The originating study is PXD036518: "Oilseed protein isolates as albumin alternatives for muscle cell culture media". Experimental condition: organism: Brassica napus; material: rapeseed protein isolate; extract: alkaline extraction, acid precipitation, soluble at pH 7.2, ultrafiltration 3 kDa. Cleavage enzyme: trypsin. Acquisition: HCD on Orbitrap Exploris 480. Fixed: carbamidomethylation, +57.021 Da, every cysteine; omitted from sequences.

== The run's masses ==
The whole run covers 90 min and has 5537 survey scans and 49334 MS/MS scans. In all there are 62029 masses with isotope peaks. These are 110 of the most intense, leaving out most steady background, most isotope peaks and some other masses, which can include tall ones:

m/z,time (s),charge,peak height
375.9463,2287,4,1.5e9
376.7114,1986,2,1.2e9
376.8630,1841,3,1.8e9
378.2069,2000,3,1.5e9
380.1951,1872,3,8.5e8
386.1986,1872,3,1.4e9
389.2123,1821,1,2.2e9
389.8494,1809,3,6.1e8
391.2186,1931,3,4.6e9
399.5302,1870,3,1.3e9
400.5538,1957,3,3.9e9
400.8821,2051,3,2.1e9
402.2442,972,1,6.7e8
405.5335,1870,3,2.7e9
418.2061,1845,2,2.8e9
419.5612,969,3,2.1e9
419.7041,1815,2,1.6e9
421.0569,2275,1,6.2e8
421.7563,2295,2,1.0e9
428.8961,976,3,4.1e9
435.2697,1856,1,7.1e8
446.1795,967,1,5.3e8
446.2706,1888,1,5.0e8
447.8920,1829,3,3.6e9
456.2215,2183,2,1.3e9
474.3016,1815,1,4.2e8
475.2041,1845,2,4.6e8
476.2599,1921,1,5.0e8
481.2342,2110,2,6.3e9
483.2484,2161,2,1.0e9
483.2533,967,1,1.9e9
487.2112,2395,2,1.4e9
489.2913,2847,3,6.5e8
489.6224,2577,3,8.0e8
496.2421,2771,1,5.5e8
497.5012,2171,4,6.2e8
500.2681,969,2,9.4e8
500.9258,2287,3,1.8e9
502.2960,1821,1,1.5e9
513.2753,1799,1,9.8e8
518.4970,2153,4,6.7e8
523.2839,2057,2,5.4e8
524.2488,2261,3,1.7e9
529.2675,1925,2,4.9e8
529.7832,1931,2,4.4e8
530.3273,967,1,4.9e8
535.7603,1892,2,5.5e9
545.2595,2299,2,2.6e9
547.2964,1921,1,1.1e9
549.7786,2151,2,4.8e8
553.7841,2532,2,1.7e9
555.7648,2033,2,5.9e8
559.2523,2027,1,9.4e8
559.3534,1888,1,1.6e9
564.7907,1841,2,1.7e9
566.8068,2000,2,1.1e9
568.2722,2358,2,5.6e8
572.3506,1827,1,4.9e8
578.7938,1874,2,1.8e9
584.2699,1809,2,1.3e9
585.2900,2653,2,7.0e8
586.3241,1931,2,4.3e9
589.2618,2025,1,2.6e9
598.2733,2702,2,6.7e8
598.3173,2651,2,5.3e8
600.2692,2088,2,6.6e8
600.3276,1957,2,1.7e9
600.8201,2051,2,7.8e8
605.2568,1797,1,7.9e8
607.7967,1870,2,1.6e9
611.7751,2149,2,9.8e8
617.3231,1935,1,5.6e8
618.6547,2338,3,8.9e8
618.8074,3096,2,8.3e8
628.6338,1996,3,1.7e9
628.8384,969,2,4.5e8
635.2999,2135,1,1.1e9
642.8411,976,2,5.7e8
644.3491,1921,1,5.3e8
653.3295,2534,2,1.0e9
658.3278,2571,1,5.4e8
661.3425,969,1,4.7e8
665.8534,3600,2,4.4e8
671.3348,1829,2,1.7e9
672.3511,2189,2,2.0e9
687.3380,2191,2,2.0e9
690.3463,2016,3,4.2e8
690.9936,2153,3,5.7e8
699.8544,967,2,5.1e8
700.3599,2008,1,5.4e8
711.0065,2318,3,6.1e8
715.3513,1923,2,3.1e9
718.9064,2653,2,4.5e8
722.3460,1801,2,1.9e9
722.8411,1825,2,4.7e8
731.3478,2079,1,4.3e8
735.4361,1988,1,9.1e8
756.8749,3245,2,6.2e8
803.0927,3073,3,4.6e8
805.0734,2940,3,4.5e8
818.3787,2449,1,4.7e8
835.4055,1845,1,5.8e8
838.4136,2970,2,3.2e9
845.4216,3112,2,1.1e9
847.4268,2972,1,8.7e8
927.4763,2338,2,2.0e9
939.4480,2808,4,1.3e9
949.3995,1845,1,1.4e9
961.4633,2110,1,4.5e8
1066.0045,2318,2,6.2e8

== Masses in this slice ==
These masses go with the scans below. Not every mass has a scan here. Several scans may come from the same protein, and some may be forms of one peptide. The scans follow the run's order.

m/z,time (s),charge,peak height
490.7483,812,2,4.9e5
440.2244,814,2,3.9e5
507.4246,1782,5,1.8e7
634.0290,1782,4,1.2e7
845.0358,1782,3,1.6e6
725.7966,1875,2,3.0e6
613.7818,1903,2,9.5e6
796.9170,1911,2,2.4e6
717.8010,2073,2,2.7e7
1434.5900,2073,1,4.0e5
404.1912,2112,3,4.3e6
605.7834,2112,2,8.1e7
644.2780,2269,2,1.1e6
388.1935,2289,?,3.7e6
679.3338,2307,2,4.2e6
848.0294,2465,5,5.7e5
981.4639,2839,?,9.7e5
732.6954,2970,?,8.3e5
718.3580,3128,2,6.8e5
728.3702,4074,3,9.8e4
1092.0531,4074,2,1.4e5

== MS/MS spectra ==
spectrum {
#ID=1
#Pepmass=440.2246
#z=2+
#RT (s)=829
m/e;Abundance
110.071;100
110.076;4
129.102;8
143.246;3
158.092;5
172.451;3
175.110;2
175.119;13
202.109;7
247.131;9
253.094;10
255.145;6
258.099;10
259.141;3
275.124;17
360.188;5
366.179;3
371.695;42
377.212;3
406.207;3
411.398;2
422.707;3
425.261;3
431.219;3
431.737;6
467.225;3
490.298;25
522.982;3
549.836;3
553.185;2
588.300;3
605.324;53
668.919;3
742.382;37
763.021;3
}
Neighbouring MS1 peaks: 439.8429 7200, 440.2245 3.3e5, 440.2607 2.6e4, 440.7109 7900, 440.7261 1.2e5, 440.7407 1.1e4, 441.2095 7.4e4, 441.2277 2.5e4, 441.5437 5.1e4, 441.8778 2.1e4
Plausible peptides:
#1 HHDITTR (99%)
Source protein: Oleosin Bn-V (P29109)
Assigned peaks: 110.071 is imm(H), 158.092 is y1-17, 175.119 is y1, 247.131 is a2, 253.094 is int. HD, 259.141 is y2-17, 275.124 is b2, 360.188 is y3-17, 366.179 is int. HDI, 371.695 is y6^2+, 377.212 is y3, 431.219 is parent-18^2+, 467.225 is int. HDIT, 490.298 is y4, 588.300 is y5-17, 605.324 is y5, 742.382 is y6

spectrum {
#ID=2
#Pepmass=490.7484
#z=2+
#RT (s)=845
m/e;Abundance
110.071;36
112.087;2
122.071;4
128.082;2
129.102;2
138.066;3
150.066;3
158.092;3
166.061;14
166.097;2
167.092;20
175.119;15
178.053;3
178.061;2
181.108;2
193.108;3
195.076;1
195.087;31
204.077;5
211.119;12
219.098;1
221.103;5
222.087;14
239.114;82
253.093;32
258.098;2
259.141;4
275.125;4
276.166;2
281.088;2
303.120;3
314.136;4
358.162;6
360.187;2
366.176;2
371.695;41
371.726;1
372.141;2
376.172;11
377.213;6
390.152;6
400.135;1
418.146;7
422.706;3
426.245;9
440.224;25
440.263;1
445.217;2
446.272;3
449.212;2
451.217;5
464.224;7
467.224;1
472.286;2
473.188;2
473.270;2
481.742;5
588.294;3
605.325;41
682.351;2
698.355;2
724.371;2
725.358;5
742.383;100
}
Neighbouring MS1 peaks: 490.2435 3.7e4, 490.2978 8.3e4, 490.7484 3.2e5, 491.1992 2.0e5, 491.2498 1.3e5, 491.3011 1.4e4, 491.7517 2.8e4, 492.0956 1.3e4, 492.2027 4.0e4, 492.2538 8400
Compared with scan 1, this peptide measures about 101.05 Da heavier. Shared peaks include scan 1's y1, y3, y5, y6 and y6^2+. Shifted by that mass: scan 1's b2 to 376.172 (b3 here).
Plausible peptides:
#1 THHDITTR (99%)
Source protein: Oleosin Bn-V (P29109)
Assigned peaks: 110.071 is imm(H), 112.087 is imm(R-17), 158.092 is y1-17, 175.119 is y1, 211.119 is a2, 221.103 is b2-18, 239.114 is b2, 253.093 is int. HD, 259.141 is y2-17, 275.125 is int. HH, 276.166 is y2, 358.162 is b3-18, 360.187 is y3-17, 366.176 is int. HDI, 371.695 is y6^2+, 376.172 is b3, 377.213 is y3, 390.152 is int. HHD, 440.224 is y7^2+, 467.224 is int. HDIT, 472.286 is y4-18, 473.188 is b4-18, 473.270 is y4-17, 481.742 is parent-18^2+, 588.294 is y5-17, 605.325 is y5, 724.371 is y6-18, 725.358 is y6-17, 742.383 is y6

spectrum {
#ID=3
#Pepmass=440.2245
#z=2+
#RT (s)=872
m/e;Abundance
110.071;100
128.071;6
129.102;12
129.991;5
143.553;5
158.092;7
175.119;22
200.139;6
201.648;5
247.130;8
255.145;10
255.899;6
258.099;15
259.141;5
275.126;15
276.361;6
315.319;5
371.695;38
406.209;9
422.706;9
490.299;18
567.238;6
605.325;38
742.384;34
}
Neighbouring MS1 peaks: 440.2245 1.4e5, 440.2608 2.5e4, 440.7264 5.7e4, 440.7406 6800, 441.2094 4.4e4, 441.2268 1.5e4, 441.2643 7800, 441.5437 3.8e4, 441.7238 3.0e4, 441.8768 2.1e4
Same precursor as scan 1. The peaks in common include scan 1's b2, y1, y4, y5, y6 and y6^2+.
Plausible peptides:
#1 HHDITTR (98%)
Source protein: Oleosin Bn-V (P29109)
Assigned peaks: 110.071 is imm(H), 158.092 is y1-17, 175.119 is y1, 247.130 is a2, 259.141 is y2-17, 275.126 is b2, 371.695 is y6^2+, 490.299 is y4, 605.325 is y5, 742.384 is y6

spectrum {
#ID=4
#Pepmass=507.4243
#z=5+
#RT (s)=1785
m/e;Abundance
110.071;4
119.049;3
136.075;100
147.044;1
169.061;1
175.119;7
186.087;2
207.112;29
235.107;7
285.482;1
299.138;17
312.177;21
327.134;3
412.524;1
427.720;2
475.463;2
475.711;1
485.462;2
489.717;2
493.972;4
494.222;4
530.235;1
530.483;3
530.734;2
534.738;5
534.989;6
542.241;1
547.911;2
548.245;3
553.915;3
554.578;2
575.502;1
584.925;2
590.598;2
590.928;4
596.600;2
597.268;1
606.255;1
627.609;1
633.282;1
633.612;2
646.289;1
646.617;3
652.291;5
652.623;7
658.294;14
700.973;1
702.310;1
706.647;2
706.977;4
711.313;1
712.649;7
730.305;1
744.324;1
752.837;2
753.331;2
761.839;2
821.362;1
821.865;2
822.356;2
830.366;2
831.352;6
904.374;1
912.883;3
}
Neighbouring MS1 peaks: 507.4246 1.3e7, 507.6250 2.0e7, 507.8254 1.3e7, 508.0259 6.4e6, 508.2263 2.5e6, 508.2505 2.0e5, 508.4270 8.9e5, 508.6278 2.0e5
Plausible peptides:
#1 AYYYGQQHTGEEHDRDRDHR (99%)
Source protein: Oleosin Bn-V (P29109)
Assigned peaks: 110.071 is imm(H), 136.075 is imm(Y), 175.119 is y1, 186.087 is int. GQ, 207.112 is a2, 235.107 is b2, 285.482 is y6^3+, 299.138 is int. YY-28, 312.177 is y2, 327.134 is int. YY, 412.524 is y9^3+, 427.720 is y6^2+, 553.915 is y13^3+, 596.600 is y14^3+, 658.294 is y16^3+, 702.310 is y11-18^2+, 711.313 is y11^2+, 712.649 is y17^3+, 752.837 is y12-18^2+, 753.331 is y12-17^2+, 761.839 is y12^2+, 821.362 is y19^3+, 830.366 is y13^2+

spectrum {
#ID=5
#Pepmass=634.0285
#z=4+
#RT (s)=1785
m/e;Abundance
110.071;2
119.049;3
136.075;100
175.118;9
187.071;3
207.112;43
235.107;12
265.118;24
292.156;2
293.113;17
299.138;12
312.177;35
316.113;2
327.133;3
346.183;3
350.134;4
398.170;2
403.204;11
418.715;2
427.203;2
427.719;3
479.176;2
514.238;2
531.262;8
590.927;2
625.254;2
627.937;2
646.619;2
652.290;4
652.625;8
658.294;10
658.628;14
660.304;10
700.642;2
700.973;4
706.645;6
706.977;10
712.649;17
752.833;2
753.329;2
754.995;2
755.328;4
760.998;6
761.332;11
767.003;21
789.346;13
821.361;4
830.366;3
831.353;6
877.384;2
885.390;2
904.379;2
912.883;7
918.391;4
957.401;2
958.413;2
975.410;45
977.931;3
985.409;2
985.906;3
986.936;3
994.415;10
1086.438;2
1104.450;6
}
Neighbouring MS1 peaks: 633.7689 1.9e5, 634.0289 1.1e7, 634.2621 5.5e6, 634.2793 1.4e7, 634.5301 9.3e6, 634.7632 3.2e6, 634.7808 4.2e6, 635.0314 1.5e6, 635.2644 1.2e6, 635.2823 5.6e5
The same neutral mass as scan 4, at another charge and at about the same time. Recurring here: scan 4's b2, y1, y2, y6^2+, y13^2+, y16^3+, y17^3+ and y19^3+.
Plausible peptides:
#1 AYYYGQQHTGEEHDRDRDHR (99%)
Source protein: Oleosin Bn-V (P29109)
Assigned peaks: 110.071 is imm(H), 136.075 is imm(Y), 175.118 is y1, 187.071 is int. GE, 207.112 is a2, 235.107 is b2, 292.156 is y4^2+, 299.138 is int. YY-28, 312.177 is y2, 316.113 is int. GEE, 327.133 is int. YY, 398.170 is b3, 418.715 is y6-18^2+, 427.203 is y3, 427.719 is y6^2+, 658.294 is y16^3+, 658.628 is y16^3+ 13C, 712.649 is y17^3+, 752.833 is y12-18^2+, 753.329 is y12-17^2+, 767.003 is y18^3+, 821.361 is y19^3+, 830.366 is y13^2+, 885.390 is y14-18^2+, 918.391 is b15^2+, 977.931 is y16-18^2+, 986.936 is y16^2+

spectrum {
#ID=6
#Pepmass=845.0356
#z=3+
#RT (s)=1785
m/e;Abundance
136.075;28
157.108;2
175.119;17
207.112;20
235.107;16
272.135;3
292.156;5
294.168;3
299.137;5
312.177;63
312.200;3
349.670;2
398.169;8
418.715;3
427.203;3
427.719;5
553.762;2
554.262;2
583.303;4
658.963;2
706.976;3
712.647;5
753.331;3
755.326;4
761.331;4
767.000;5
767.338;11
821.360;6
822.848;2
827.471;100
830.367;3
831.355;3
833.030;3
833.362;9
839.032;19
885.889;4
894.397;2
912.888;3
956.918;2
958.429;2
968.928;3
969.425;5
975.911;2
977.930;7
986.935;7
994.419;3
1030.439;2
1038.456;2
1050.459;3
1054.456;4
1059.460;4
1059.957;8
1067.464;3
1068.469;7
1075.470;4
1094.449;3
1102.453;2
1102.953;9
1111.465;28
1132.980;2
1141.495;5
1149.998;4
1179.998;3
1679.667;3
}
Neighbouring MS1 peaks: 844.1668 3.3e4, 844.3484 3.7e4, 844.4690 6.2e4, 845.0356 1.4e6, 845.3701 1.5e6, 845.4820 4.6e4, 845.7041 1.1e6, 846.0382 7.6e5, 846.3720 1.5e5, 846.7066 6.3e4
The same neutral mass as scan 5, at another charge and at about the same time. Shared peaks include that scan's y2, y3, y4^2+, y6^2+, y13^2+, y16^2+, y17^3+ and y18^3+.
Plausible peptides:
#1 AYYYGQQHTGEEHDRDRDHR (99%)
Source protein: Oleosin Bn-V (P29109)
Assigned peaks: 136.075 is imm(Y), 157.108 is y1-18, 175.119 is y1, 207.112 is a2, 235.107 is b2, 272.135 is int. DR, 292.156 is y4^2+, 294.168 is y2-18, 312.177 is y2, 349.670 is y5^2+, 398.169 is b3, 418.715 is y6-18^2+, 427.203 is y3, 427.719 is y6^2+, 553.762 is y8^2+, 554.262 is y8^2+ 13C, 583.303 is y4, 712.647 is y17^3+, 753.331 is y12-17^2+, 767.000 is y18^3+, 767.338 is y18^3+ 13C, 821.360 is y13-18^2+, 830.367 is y13^2+, 839.032 is parent-18^3+, 885.889 is y14-17^2+, 894.397 is y14^2+, 958.429 is y15^2+, 977.930 is y16-18^2+, 986.935 is y16^2+, 1059.460 is y17-18^2+, 1059.957 is y17-17^2+, 1068.469 is y17^2+, 1102.453 is b18-18^2+, 1102.953 is b18-17^2+, 1111.465 is b18^2+, 1141.495 is y18-17^2+, 1149.998 is y18^2+, 1179.998 is b19^2+, 1679.667 is b14

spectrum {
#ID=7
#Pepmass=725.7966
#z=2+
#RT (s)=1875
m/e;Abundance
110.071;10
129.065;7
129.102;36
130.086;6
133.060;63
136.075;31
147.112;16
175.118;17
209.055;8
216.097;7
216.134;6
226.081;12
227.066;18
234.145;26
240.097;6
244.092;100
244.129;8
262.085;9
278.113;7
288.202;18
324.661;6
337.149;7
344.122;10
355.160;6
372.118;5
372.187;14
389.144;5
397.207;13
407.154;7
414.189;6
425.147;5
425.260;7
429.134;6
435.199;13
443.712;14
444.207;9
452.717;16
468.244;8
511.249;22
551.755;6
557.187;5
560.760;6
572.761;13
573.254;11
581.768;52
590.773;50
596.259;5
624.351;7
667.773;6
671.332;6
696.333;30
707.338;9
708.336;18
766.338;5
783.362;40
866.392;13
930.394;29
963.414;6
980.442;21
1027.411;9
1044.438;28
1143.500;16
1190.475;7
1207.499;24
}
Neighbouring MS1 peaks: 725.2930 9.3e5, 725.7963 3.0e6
Plausible peptides:
#1 DQYNM(ox)SGQNYSK (99%)
Source protein: Oleosin Bn-V (P29109)
Assigned peaks: 129.102 is y1-18, 130.086 is y1-17, 136.075 is imm(Y), 147.112 is y1, 216.097 is a2, 216.134 is y2-18, 226.081 is b2-18, 227.066 is b2-17, 234.145 is y2, 244.092 is b2, 262.085 is int. NM(ox), 278.113 is int. YN, 389.144 is b3-18, 397.207 is y3, 407.154 is b3, 425.147 is int. YNM(ox), 511.249 is y4, 696.333 is y6, 766.338 is y7-17, 783.362 is y7, 866.392 is y8-64, 930.394 is y8, 980.442 is y9-64, 1027.411 is y9-17, 1044.438 is y9, 1143.500 is y10-64, 1190.475 is y10-17, 1207.499 is y10

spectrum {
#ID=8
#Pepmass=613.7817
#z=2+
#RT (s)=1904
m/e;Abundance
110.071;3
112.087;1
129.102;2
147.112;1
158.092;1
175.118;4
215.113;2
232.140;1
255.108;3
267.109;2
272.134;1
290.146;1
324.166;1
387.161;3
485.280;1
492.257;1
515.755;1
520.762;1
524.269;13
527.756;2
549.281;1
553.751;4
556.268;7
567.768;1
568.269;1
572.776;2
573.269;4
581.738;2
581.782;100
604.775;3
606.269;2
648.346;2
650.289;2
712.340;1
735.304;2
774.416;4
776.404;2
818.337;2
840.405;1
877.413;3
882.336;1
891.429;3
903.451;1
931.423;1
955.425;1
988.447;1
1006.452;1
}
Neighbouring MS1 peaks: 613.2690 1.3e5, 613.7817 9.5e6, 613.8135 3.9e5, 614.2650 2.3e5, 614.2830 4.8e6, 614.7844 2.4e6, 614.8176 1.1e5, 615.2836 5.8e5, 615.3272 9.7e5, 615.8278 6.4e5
Plausible peptides:
#1 DRDQYGM(ox)IGR (99%)
Source protein: Oleosin Bn-V (P29109)
Assigned peaks: 112.087 is imm(R-17), 158.092 is y1-17, 175.118 is y1, 215.113 is y2-17, 232.140 is y2, 255.108 is b2-17, 272.134 is b2, 387.161 is b3, 485.280 is y5-64, 492.257 is y4, 524.269 is y9-64^2+, 549.281 is y5, 556.268 is y9^2+, 581.782 is parent-64^2+, 604.775 is parent-18^2+, 648.346 is y6-64, 712.340 is y6, 735.304 is b6, 776.404 is y7-64, 818.337 is b7-64, 840.405 is y7, 882.336 is b7, 891.429 is y8-64, 931.423 is b8-64, 955.425 is y8, 988.447 is b9-64

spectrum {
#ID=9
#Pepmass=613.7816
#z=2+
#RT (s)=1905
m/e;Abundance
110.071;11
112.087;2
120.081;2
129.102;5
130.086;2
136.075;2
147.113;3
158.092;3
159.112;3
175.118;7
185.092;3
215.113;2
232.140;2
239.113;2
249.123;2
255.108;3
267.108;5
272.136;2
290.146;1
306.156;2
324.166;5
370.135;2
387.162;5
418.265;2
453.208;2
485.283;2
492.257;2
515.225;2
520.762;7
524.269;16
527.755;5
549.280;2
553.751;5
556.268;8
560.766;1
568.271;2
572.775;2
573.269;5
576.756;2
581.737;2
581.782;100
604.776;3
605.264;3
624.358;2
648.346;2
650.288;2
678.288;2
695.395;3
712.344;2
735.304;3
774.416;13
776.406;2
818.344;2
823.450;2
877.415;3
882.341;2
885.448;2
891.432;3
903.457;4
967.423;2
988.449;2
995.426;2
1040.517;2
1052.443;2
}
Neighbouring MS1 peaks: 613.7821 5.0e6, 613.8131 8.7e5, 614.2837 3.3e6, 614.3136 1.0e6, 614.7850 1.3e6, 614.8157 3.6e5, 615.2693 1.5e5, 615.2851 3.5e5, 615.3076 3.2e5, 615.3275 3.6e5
The same precursor as scan 8 and at about the same time. Shared peaks include that scan's b6, b7, y1, y2, y4, y5, y6 and y9^2+.
Plausible peptides:
#1 DRDQYGM(ox)IGR (99%)
Source protein: Oleosin Bn-V (P29109)
Assigned peaks: 112.087 is imm(R-17), 136.075 is imm(Y), 158.092 is y1-17, 175.118 is y1, 215.113 is y2-17, 232.140 is y2, 255.108 is b2-17, 272.136 is b2, 370.135 is b3-17, 387.162 is b3, 485.283 is y5-64, 492.257 is y4, 515.225 is b4, 524.269 is y9-64^2+, 549.280 is y5, 556.268 is y9^2+, 581.782 is parent-64^2+, 604.776 is parent-18^2+, 605.264 is parent-17^2+, 648.346 is y6-64, 650.288 is a5, 678.288 is b5, 712.344 is y6, 735.304 is b6, 776.406 is y7-64, 818.344 is b7-64, 882.341 is b7, 891.432 is y8-64, 967.423 is a8, 988.449 is b9-64, 995.426 is b8, 1052.443 is b9

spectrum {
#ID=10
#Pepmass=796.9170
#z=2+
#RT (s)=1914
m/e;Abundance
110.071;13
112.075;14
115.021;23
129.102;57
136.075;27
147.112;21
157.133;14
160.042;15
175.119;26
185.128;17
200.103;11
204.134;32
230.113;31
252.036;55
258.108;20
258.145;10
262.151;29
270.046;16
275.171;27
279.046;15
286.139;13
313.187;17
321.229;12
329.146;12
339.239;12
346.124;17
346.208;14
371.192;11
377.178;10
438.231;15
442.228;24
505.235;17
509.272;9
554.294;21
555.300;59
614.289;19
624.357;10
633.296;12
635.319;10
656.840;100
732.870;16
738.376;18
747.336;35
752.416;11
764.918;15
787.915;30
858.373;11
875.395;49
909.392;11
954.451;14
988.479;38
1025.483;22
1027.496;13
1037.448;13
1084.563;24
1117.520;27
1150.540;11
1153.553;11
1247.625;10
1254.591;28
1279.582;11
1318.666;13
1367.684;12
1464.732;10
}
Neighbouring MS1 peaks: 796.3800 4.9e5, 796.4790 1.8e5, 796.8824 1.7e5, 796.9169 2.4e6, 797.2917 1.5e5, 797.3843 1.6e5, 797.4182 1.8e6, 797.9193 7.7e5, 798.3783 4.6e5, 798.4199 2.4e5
Plausible peptides:
#1 KPITQATDGTAYAAGK (99%)
Source protein: IBB domain-containing protein (HID58_063855, A0ABQ7Z8A7)
Assigned peaks: 129.102 is y1-18, 136.075 is imm(Y), 147.112 is y1, 200.103 is int. AAG, 204.134 is y2, 230.113 is int. GTA, 258.145 is y3-17, 275.171 is y3, 321.229 is b3-18, 339.239 is b3, 346.208 is y4, 509.272 is y5, 732.870 is y15^2+, 738.376 is y8, 787.915 is parent-18^2+, 954.451 is y10, 1025.483 is y11, 1084.563 is b11, 1153.553 is y12, 1247.625 is b12, 1254.591 is y13, 1318.666 is b13, 1367.684 is y14, 1464.732 is y15

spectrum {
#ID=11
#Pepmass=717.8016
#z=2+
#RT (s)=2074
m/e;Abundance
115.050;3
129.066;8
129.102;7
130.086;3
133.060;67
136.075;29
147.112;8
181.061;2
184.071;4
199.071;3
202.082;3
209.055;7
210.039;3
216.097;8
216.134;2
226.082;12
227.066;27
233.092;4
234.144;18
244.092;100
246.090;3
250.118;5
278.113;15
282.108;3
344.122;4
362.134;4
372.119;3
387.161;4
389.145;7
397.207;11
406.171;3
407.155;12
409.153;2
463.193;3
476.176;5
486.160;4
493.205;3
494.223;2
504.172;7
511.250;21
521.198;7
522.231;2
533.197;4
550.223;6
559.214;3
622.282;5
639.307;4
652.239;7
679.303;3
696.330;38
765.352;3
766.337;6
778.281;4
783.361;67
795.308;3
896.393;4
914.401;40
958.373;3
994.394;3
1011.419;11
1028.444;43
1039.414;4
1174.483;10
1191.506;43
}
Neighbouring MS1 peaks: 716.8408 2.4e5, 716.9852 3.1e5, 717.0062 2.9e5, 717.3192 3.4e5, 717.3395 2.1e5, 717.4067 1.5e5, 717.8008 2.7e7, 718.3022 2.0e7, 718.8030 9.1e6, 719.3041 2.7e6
Relative to scan 7, this peptide measures about 15.99 Da lighter. The peaks in common include scan 7's b2, b3, y1, y2, y3, y4, y6 and y7. Moved by the same mass: scan 7's y8 to 914.401, y9 to 1028.444, y10 to 1191.506.
Plausible peptides:
#1 DQYNMSGQNYSK (99%)
Source protein: Oleosin Bn-V (P29109)
Assigned peaks: 129.102 is y1-18, 130.086 is y1-17, 136.075 is imm(Y), 147.112 is y1, 216.097 is a2, 216.134 is y2-18, 226.082 is b2-18, 227.066 is b2-17, 234.144 is y2, 244.092 is b2, 246.090 is int. NM, 250.118 is int. YN-28, 278.113 is int. YN, 387.161 is int. SGQN, 389.145 is b3-18, 397.207 is y3, 406.171 is int. QYN, 407.155 is b3, 409.153 is int. YNM, 463.193 is int. GQNY, 493.205 is a4, 494.223 is y4-17, 504.172 is b4-17, 511.250 is y4, 521.198 is b4, 622.282 is y5-17, 639.307 is y5, 652.239 is b5, 679.303 is y6-17, 696.330 is y6, 765.352 is y7-18, 766.337 is y7-17, 778.281 is b7-18, 783.361 is y7, 896.393 is y8-18, 914.401 is y8, 1011.419 is y9-17, 1028.444 is y9, 1174.483 is y10-17, 1191.506 is y10

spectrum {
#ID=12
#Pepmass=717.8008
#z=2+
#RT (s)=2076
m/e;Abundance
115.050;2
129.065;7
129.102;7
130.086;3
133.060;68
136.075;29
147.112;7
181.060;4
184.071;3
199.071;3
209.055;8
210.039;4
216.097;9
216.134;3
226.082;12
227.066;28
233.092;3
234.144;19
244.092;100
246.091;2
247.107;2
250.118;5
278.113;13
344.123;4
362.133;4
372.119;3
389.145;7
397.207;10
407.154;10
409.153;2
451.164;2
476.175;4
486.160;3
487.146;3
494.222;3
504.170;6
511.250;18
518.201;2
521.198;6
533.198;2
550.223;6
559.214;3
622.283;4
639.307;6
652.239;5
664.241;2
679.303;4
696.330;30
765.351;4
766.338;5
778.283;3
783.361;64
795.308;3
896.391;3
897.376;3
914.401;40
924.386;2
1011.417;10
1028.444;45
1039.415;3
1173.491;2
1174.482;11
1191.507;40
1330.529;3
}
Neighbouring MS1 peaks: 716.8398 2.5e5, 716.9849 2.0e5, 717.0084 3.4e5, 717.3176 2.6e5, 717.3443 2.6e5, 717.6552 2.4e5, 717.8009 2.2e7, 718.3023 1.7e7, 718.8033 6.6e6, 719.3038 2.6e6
Same precursor as scan 11 and at about the same time. Shared peaks include that scan's y3, y4, y5, y6, y7, y8, y9 and y10.
Plausible peptides:
#1 DQYNMSGQNYSK (99%)
Source protein: Oleosin Bn-V (P29109)
Assigned peaks: 129.102 is y1-18, 130.086 is y1-17, 136.075 is imm(Y), 147.112 is y1, 216.097 is a2, 216.134 is y2-18, 226.082 is b2-18, 227.066 is b2-17, 234.144 is y2, 244.092 is b2, 246.091 is int. NM, 250.118 is int. YN-28, 278.113 is int. YN, 389.145 is b3-18, 397.207 is y3, 407.154 is b3, 409.153 is int. YNM, 494.222 is y4-17, 504.170 is b4-17, 511.250 is y4, 521.198 is b4, 622.283 is y5-17, 639.307 is y5, 652.239 is b5, 679.303 is y6-17, 696.330 is y6, 765.351 is y7-18, 766.338 is y7-17, 778.283 is b7-18, 783.361 is y7, 896.391 is y8-18, 897.376 is y8-17, 914.401 is y8, 1011.417 is y9-17, 1028.444 is y9, 1173.491 is y10-18, 1174.482 is y10-17, 1191.507 is y10

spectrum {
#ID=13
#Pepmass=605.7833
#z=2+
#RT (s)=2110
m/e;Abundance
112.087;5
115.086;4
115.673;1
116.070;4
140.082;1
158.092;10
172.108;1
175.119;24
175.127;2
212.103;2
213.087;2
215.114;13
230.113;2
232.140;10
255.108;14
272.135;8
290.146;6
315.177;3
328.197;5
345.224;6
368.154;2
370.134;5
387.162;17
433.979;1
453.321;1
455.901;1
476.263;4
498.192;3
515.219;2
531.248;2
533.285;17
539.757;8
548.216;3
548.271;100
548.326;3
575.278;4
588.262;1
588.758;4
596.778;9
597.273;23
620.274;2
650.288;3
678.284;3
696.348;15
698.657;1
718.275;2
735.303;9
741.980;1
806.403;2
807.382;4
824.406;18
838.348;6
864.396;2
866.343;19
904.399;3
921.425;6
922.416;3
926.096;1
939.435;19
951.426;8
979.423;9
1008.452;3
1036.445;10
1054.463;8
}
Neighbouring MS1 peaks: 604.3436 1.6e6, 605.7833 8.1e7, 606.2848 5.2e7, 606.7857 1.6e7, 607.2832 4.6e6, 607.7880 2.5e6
Compared with scan 9, the neutral mass is about 16.00 Da lighter. Shared peaks include that scan's b2, b3, b4, b5, b6, y1 and y2. Moved by the same mass: scan 9's b7 to 866.343, b8 to 979.423, b9 to 1036.445, y4 to 476.263, y5 to 533.285.
Plausible peptides:
#1 DRDQYGMIGR (99%)
Source protein: Oleosin Bn-V (P29109)
Assigned peaks: 112.087 is imm(R-17), 158.092 is y1-17, 175.119 is y1, 215.114 is y2-17, 232.140 is y2, 255.108 is b2-17, 272.135 is b2, 328.197 is y3-17, 345.224 is y3, 368.154 is b6^2+, 370.134 is b3-17, 387.162 is b3, 476.263 is y4, 498.192 is b4-17, 515.219 is b4, 533.285 is y5, 539.757 is y9-17^2+, 548.271 is y9^2+, 596.778 is parent-18^2+, 597.273 is parent-17^2+, 650.288 is a5, 678.284 is b5, 696.348 is y6, 718.275 is b6-17, 735.303 is b6, 807.382 is y7-17, 824.406 is y7, 838.348 is a7, 866.343 is b7, 921.425 is y8-18, 939.435 is y8, 951.426 is a8, 979.423 is b8, 1008.452 is a9, 1036.445 is b9

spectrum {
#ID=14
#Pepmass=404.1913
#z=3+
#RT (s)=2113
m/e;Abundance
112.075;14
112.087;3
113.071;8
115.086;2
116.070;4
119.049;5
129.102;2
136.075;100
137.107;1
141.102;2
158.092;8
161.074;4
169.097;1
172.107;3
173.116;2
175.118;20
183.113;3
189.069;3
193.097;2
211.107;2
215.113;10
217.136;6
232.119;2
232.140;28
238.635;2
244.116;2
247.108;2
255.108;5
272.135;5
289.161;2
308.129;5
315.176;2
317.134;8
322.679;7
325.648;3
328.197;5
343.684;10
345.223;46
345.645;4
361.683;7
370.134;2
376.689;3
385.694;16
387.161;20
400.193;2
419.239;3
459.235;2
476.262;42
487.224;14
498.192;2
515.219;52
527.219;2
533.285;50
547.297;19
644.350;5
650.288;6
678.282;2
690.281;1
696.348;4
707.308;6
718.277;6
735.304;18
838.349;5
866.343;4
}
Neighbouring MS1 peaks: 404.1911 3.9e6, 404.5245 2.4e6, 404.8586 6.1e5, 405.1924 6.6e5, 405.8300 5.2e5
Same neutral mass as scan 13, at another charge and at about the same time. The peaks in common include scan 13's b6, b7, y1, y2, y3, y4, y5 and y6.
Plausible peptides:
#1 DRDQYGMIGR (99%)
Source protein: Oleosin Bn-V (P29109)
Assigned peaks: 112.087 is imm(R-17), 136.075 is imm(Y), 158.092 is y1-17, 161.074 is int. GM-28, 173.116 is y3^2+, 175.118 is y1, 189.069 is int. GM, 215.113 is y2-17, 232.140 is y2, 238.635 is y4^2+, 255.108 is b2-17, 272.135 is b2, 328.197 is y3-17, 345.223 is y3, 370.134 is b3-17, 387.161 is b3, 400.193 is int. RDQ, 459.235 is y4-17, 476.262 is y4, 487.224 is a4, 498.192 is b4-17, 515.219 is b4, 533.285 is y5, 650.288 is a5, 678.282 is b5, 696.348 is y6, 707.308 is a6, 718.277 is b6-17, 735.304 is b6, 838.349 is a7, 866.343 is b7

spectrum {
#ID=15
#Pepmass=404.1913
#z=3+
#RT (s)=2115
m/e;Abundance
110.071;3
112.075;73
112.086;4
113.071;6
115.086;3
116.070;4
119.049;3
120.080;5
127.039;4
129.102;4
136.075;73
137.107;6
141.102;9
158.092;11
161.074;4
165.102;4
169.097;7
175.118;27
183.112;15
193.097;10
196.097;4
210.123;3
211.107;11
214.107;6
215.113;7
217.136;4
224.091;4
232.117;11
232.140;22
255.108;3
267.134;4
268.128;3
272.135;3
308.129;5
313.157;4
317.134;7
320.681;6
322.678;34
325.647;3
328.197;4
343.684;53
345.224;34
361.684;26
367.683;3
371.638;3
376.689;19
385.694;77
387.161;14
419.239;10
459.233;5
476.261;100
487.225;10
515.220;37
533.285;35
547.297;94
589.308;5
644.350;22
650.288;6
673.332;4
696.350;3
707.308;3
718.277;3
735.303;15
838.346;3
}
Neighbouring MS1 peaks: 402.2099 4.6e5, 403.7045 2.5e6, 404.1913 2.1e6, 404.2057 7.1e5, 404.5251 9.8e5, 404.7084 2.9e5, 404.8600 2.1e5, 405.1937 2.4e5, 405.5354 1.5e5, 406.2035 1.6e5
Same precursor as scan 14 and at about the same time. The peaks in common include that scan's b4, b6, y1, y2, y3, y4, y5 and y6.
Plausible peptides:
#1 DRDQYGMIGR (99%)
Source protein: Oleosin Bn-V (P29109)
Assigned peaks: 112.086 is imm(R-17), 136.075 is imm(Y), 158.092 is y1-17, 175.118 is y1, 215.113 is y2-17, 232.140 is y2, 255.108 is b2-17, 272.135 is b2, 328.197 is y3-17, 345.224 is y3, 387.161 is b3, 459.233 is y4-17, 476.261 is y4, 487.225 is a4, 515.220 is b4, 533.285 is y5, 696.350 is y6, 707.308 is a6, 718.277 is b6-17, 735.303 is b6

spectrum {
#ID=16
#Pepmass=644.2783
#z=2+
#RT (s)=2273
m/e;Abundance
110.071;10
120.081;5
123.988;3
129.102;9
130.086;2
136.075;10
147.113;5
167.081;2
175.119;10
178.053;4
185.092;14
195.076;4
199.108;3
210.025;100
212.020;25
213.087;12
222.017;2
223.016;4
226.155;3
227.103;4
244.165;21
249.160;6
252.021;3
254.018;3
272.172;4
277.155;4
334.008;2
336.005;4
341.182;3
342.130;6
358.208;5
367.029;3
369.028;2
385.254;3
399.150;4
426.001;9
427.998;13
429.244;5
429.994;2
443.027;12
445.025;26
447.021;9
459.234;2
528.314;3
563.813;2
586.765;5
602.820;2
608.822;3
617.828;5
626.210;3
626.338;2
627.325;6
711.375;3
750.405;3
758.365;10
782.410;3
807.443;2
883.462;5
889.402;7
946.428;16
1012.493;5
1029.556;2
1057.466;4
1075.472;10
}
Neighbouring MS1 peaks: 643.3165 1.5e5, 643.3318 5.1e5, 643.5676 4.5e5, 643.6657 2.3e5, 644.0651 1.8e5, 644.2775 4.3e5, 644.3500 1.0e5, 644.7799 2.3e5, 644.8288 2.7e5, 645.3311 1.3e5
Plausible peptides:
#1 DPEGMDDVANPK (99%)
Source protein: IBB domain-containing protein (HID58_063855, A0ABQ7Z8A7)
Assigned peaks: 129.102 is y1-18, 130.086 is y1-17, 147.113 is y1, 185.092 is a2, 195.076 is b2-18, 213.087 is b2, 226.155 is y2-18, 244.165 is y2, 341.182 is y3-17, 342.130 is b3, 358.208 is y3, 399.150 is b4, 429.244 is y4, 528.314 is y5, 586.765 is y11^2+, 758.365 is y7, 889.402 is y8, 946.428 is y9, 1057.466 is y10-18, 1075.472 is y10

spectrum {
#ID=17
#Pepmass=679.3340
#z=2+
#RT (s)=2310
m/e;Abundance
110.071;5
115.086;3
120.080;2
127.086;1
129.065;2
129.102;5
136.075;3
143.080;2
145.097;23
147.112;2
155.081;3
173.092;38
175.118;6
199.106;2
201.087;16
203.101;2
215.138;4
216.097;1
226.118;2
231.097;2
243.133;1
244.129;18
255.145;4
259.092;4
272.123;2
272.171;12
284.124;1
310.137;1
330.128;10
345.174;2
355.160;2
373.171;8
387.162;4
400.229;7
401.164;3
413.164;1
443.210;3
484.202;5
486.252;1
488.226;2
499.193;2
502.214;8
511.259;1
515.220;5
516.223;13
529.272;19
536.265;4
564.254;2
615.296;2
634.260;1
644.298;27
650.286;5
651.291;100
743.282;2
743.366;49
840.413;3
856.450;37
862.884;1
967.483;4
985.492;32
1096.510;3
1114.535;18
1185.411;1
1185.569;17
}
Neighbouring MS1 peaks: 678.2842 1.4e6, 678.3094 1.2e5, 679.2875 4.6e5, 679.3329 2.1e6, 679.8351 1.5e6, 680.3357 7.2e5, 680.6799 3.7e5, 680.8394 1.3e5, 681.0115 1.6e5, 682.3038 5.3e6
Plausible peptides:
#1 TAAEEIVDEQPR (99%)
Source protein: IBB domain-containing protein (HID58_063855, A0ABQ7Z8A7)
Assigned peaks: 115.086 is int. AA-28, 143.080 is int. AA, 145.097 is a2, 155.081 is b2-18, 173.092 is b2, 175.118 is y1, 201.087 is int. AE, 215.138 is int. EI-28, 226.118 is b3-18, 231.097 is int. EE-28, 243.133 is int. EI, 244.129 is b3, 255.145 is y2-17, 259.092 is int. EE, 272.123 is int. AAE, 272.171 is y2, 330.128 is int. AEE, 345.174 is a4, 355.160 is b4-18, 373.171 is b4, 400.229 is y3, 401.164 is int. AAEE, 443.210 is int. AEEI, 484.202 is b5-18, 502.214 is b5, 511.259 is y4-18, 529.272 is y4, 615.296 is b6, 644.298 is y5, 743.366 is y6, 856.450 is y7, 967.483 is y8-18, 985.492 is y8, 1114.535 is y9, 1185.569 is y10

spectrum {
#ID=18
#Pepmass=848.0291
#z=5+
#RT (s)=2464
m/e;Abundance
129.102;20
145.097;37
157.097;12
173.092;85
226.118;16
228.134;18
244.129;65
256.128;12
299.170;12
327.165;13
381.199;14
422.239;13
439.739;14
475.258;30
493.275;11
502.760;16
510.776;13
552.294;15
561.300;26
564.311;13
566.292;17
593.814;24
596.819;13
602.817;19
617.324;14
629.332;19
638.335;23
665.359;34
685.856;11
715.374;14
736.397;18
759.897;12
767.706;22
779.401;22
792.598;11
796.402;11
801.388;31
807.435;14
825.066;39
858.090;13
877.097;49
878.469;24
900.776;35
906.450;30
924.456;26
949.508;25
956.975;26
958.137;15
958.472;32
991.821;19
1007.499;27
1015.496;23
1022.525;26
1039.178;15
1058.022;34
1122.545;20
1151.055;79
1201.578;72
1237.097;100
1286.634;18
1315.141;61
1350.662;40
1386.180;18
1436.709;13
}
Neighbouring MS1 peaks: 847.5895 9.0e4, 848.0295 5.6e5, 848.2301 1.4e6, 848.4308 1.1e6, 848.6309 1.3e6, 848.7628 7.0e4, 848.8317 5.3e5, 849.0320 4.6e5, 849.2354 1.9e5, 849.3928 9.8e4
Plausible peptides: unidentified

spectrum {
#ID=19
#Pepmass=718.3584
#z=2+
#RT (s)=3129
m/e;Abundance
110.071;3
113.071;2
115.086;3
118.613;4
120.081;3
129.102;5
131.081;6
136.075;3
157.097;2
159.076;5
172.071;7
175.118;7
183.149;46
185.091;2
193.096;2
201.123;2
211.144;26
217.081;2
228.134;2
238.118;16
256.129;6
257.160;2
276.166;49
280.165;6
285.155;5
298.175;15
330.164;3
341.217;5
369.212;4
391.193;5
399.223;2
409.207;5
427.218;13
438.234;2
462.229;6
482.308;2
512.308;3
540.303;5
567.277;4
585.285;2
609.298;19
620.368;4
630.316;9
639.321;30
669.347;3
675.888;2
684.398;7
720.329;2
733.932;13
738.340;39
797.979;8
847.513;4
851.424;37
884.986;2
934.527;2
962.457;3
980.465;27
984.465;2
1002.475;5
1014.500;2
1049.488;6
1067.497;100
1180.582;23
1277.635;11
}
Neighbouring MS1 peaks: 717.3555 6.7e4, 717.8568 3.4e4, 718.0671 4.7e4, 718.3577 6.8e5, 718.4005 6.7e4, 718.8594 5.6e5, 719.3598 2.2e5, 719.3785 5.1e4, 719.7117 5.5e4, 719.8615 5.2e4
Plausible peptides:
#1 ASPLSEIEFADTR (99%)
Source protein: IBB domain-containing protein (HID58_063855, A0ABQ7Z8A7)
Assigned peaks: 120.081 is imm(F), 131.081 is a2, 157.097 is int. SP-28, 159.076 is b2, 175.118 is y1, 183.149 is int. PL-28, 185.091 is int. SP, 201.123 is int. LS, 211.144 is int. PL, 217.081 is int. SE, 228.134 is a3, 238.118 is b3-18, 256.129 is b3, 276.166 is y2, 280.165 is int. SPL-18, 298.175 is int. SPL, 330.164 is int. LSE, 341.217 is a4, 369.212 is b4, 391.193 is y3, 427.218 is int. PLSE, 438.234 is b5-18, 462.229 is y4, 540.303 is int. PLSEI, 567.277 is b6-18, 585.285 is b6, 609.298 is y5, 630.316 is y11-18^2+, 639.321 is y11^2+, 669.347 is int. PLSEIE, 720.329 is y6-18, 738.340 is y6, 851.424 is y7, 962.457 is y8-18, 980.465 is y8, 1049.488 is y9-18, 1067.497 is y9, 1180.582 is y10, 1277.635 is y11

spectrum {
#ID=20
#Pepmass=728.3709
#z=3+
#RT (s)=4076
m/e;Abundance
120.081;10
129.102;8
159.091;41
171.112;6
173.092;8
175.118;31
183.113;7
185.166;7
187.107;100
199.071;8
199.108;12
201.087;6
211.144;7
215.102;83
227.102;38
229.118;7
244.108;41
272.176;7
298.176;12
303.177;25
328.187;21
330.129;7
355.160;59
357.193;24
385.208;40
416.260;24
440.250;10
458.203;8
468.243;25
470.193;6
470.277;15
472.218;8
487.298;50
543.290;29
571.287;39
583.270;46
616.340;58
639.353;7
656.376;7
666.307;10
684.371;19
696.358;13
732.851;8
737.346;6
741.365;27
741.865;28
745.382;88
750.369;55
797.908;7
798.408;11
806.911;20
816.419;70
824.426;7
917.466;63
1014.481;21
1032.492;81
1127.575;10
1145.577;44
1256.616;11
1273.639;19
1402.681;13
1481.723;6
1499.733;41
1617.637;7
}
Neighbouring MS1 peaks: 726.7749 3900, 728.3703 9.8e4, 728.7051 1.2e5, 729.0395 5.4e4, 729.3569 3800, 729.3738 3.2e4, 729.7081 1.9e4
Plausible peptides:
#1 DVIGWLPEQLDTAEEALQR (99%)
Source protein: IBB domain-containing protein (HID58_063855, A0ABQ7Z8A7)
Assigned peaks: 159.091 is imm(W), 171.112 is int. IG, 173.092 is int. TA, 175.118 is y1, 187.107 is a2, 199.108 is int. PE-28, 201.087 is int. AE, 211.144 is int. LP, 215.102 is b2, 227.102 is int. PE, 229.118 is int. LD, 244.108 is int. GW, 303.177 is y2, 328.187 is b3, 330.129 is int. AEE, 355.160 is int. PEQ, 357.193 is int. IGW, 385.208 is b4, 416.260 is y3, 468.243 is int. LPEQ, 470.277 is int. IGWL, 487.298 is y4, 543.290 is a5, 571.287 is b5, 583.270 is int. PEQLD, 616.340 is y5, 656.376 is a6, 684.371 is b6, 741.365 is y13-18^2+, 741.865 is y13-18^2+ 13C, 745.382 is y6, 750.369 is y13^2+, 797.908 is y14-18^2+, 798.408 is y7-18, 806.911 is y14^2+, 816.419 is y7, 917.466 is y8, 1014.481 is y9-18, 1032.492 is y9, 1127.575 is y10-18, 1145.577 is y10, 1256.616 is y11-17, 1273.639 is y11, 1402.681 is y12, 1481.723 is y13-18, 1499.733 is y13

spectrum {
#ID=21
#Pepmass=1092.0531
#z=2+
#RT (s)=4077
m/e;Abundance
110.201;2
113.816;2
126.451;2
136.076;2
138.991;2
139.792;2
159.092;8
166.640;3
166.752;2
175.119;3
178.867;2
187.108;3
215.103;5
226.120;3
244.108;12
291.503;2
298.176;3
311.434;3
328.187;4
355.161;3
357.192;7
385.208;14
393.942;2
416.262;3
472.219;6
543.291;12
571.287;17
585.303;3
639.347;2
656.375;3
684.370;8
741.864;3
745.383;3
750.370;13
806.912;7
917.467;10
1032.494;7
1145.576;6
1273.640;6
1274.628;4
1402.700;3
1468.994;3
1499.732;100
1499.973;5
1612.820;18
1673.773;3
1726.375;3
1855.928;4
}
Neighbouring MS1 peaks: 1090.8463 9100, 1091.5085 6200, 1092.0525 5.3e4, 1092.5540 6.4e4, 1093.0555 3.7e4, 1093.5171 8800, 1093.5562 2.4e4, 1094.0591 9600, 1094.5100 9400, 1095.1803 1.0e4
The same neutral mass as scan 20, in a different charge state and at about the same time. Shared peaks include that scan's y6, y8, y9, y10, y11, y13, y13^2+ and y14^2+.
Plausible peptides:
#1 DVIGWLPEQLDTAEEALQR (99%)
Source protein: IBB domain-containing protein (HID58_063855, A0ABQ7Z8A7)
Assigned peaks: 159.092 is imm(W), 175.119 is y1, 187.108 is a2, 215.103 is b2, 244.108 is int. GW, 328.187 is b3, 355.161 is int. PEQ, 357.192 is int. IGW, 385.208 is b4, 416.262 is y3, 543.291 is a5, 571.287 is b5, 656.375 is a6, 684.370 is b6, 741.864 is y13-17^2+, 745.383 is y6, 750.370 is y13^2+, 806.912 is y14^2+, 917.467 is y8, 1032.494 is y9, 1145.576 is y10, 1273.640 is y11, 1499.732 is y13, 1612.820 is y14, 1855.928 is y16

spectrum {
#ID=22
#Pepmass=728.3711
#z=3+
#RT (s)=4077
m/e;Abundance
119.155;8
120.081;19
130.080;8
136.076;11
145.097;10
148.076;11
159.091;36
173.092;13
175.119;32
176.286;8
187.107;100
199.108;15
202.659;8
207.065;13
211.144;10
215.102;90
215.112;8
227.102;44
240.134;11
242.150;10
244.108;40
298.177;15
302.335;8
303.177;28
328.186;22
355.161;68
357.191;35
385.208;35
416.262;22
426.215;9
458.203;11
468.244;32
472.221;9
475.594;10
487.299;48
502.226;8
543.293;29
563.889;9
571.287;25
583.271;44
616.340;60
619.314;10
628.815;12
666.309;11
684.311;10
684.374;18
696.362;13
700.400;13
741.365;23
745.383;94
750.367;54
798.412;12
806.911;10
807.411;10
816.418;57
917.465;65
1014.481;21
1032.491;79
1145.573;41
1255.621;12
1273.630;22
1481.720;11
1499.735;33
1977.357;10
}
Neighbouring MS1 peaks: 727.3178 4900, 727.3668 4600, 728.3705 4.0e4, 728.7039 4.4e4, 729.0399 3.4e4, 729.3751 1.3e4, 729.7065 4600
Same neutral mass as scan 21, at another charge and at about the same time. Recurring here: that scan's y6, y8, y9, y10, y11, y13, y13^2+ and y14^2+.
Plausible peptides:
#1 DVIGWLPEQLDTAEEALQR (99%)
Source protein: IBB domain-containing protein (HID58_063855, A0ABQ7Z8A7)
Assigned peaks: 145.097 is int. TA-28, 159.091 is imm(W), 173.092 is int. TA, 175.119 is y1, 187.107 is a2, 199.108 is int. PE-28, 211.144 is int. LP, 215.102 is b2, 227.102 is int. PE, 242.150 is int. QL, 244.108 is int. GW, 303.177 is y2, 328.186 is b3, 355.161 is int. PEQ, 357.191 is int. IGW, 385.208 is b4, 416.262 is y3, 468.244 is int. LPEQ, 487.299 is y4, 543.293 is a5, 571.287 is b5, 583.271 is int. PEQLD, 616.340 is y5, 619.314 is y16^3+, 628.815 is y11-17^2+, 684.374 is b6, 741.365 is y13-18^2+, 745.383 is y6, 750.367 is y13^2+, 798.412 is y7-18, 806.911 is y14^2+, 807.411 is y14^2+ 13C, 816.418 is y7, 917.465 is y8, 1014.481 is y9-18, 1032.491 is y9, 1145.573 is y10, 1255.621 is y11-18, 1273.630 is y11, 1481.720 is y13-18, 1499.735 is y13

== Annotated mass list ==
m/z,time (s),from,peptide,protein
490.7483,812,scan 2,THHDITTR,Oleosin Bn-V (P29109)
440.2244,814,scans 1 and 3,HHDITTR,Oleosin Bn-V (P29109)
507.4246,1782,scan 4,AYYYGQQHTGEEHDRDRDHR,Oleosin Bn-V (P29109)
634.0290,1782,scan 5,AYYYGQQHTGEEHDRDRDHR,Oleosin Bn-V (P29109)
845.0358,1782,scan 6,AYYYGQQHTGEEHDRDRDHR,Oleosin Bn-V (P29109)
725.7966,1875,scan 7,DQYNM(ox)SGQNYSK,Oleosin Bn-V (P29109)
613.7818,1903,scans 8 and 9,DRDQYGM(ox)IGR,Oleosin Bn-V (P29109)
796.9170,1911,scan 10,KPITQATDGTAYAAGK,IBB domain-containing protein (A0ABQ7Z8A7)
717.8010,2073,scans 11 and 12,DQYNMSGQNYSK,Oleosin Bn-V (P29109)
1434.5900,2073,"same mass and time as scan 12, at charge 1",DQYNMSGQNYSK,Oleosin Bn-V (P29109)
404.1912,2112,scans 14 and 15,DRDQYGMIGR,Oleosin Bn-V (P29109)
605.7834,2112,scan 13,DRDQYGMIGR,Oleosin Bn-V (P29109)
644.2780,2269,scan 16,DPEGMDDVANPK,IBB domain-containing protein (A0ABQ7Z8A7)
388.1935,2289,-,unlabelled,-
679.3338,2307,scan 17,TAAEEIVDEQPR,IBB domain-containing protein (A0ABQ7Z8A7)
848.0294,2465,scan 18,unlabelled,-
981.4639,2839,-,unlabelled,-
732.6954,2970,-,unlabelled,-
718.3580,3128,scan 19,ASPLSEIEFADTR,IBB domain-containing protein (A0ABQ7Z8A7)
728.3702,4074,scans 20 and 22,DVIGWLPEQLDTAEEALQR,IBB domain-containing protein (A0ABQ7Z8A7)
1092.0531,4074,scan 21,DVIGWLPEQLDTAEEALQR,IBB domain-containing protein (A0ABQ7Z8A7)

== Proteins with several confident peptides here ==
- Scans 1, 2, 3, 4, 5, 6, 7, 8, 9, 11, 12, 13, 14 and 15: 5 peptides of Oleosin Bn-V (P29109). These scans cover residues 4-11, 20-41 and 151-170 of its 183 residues.
- Scans 10, 16, 17, 19, 20, 21 and 22: 5 peptides of IBB domain-containing protein (HID58_063855, A0ABQ7Z8A7). These scans cover residues 595-618 and 702-749 of its 780 residues.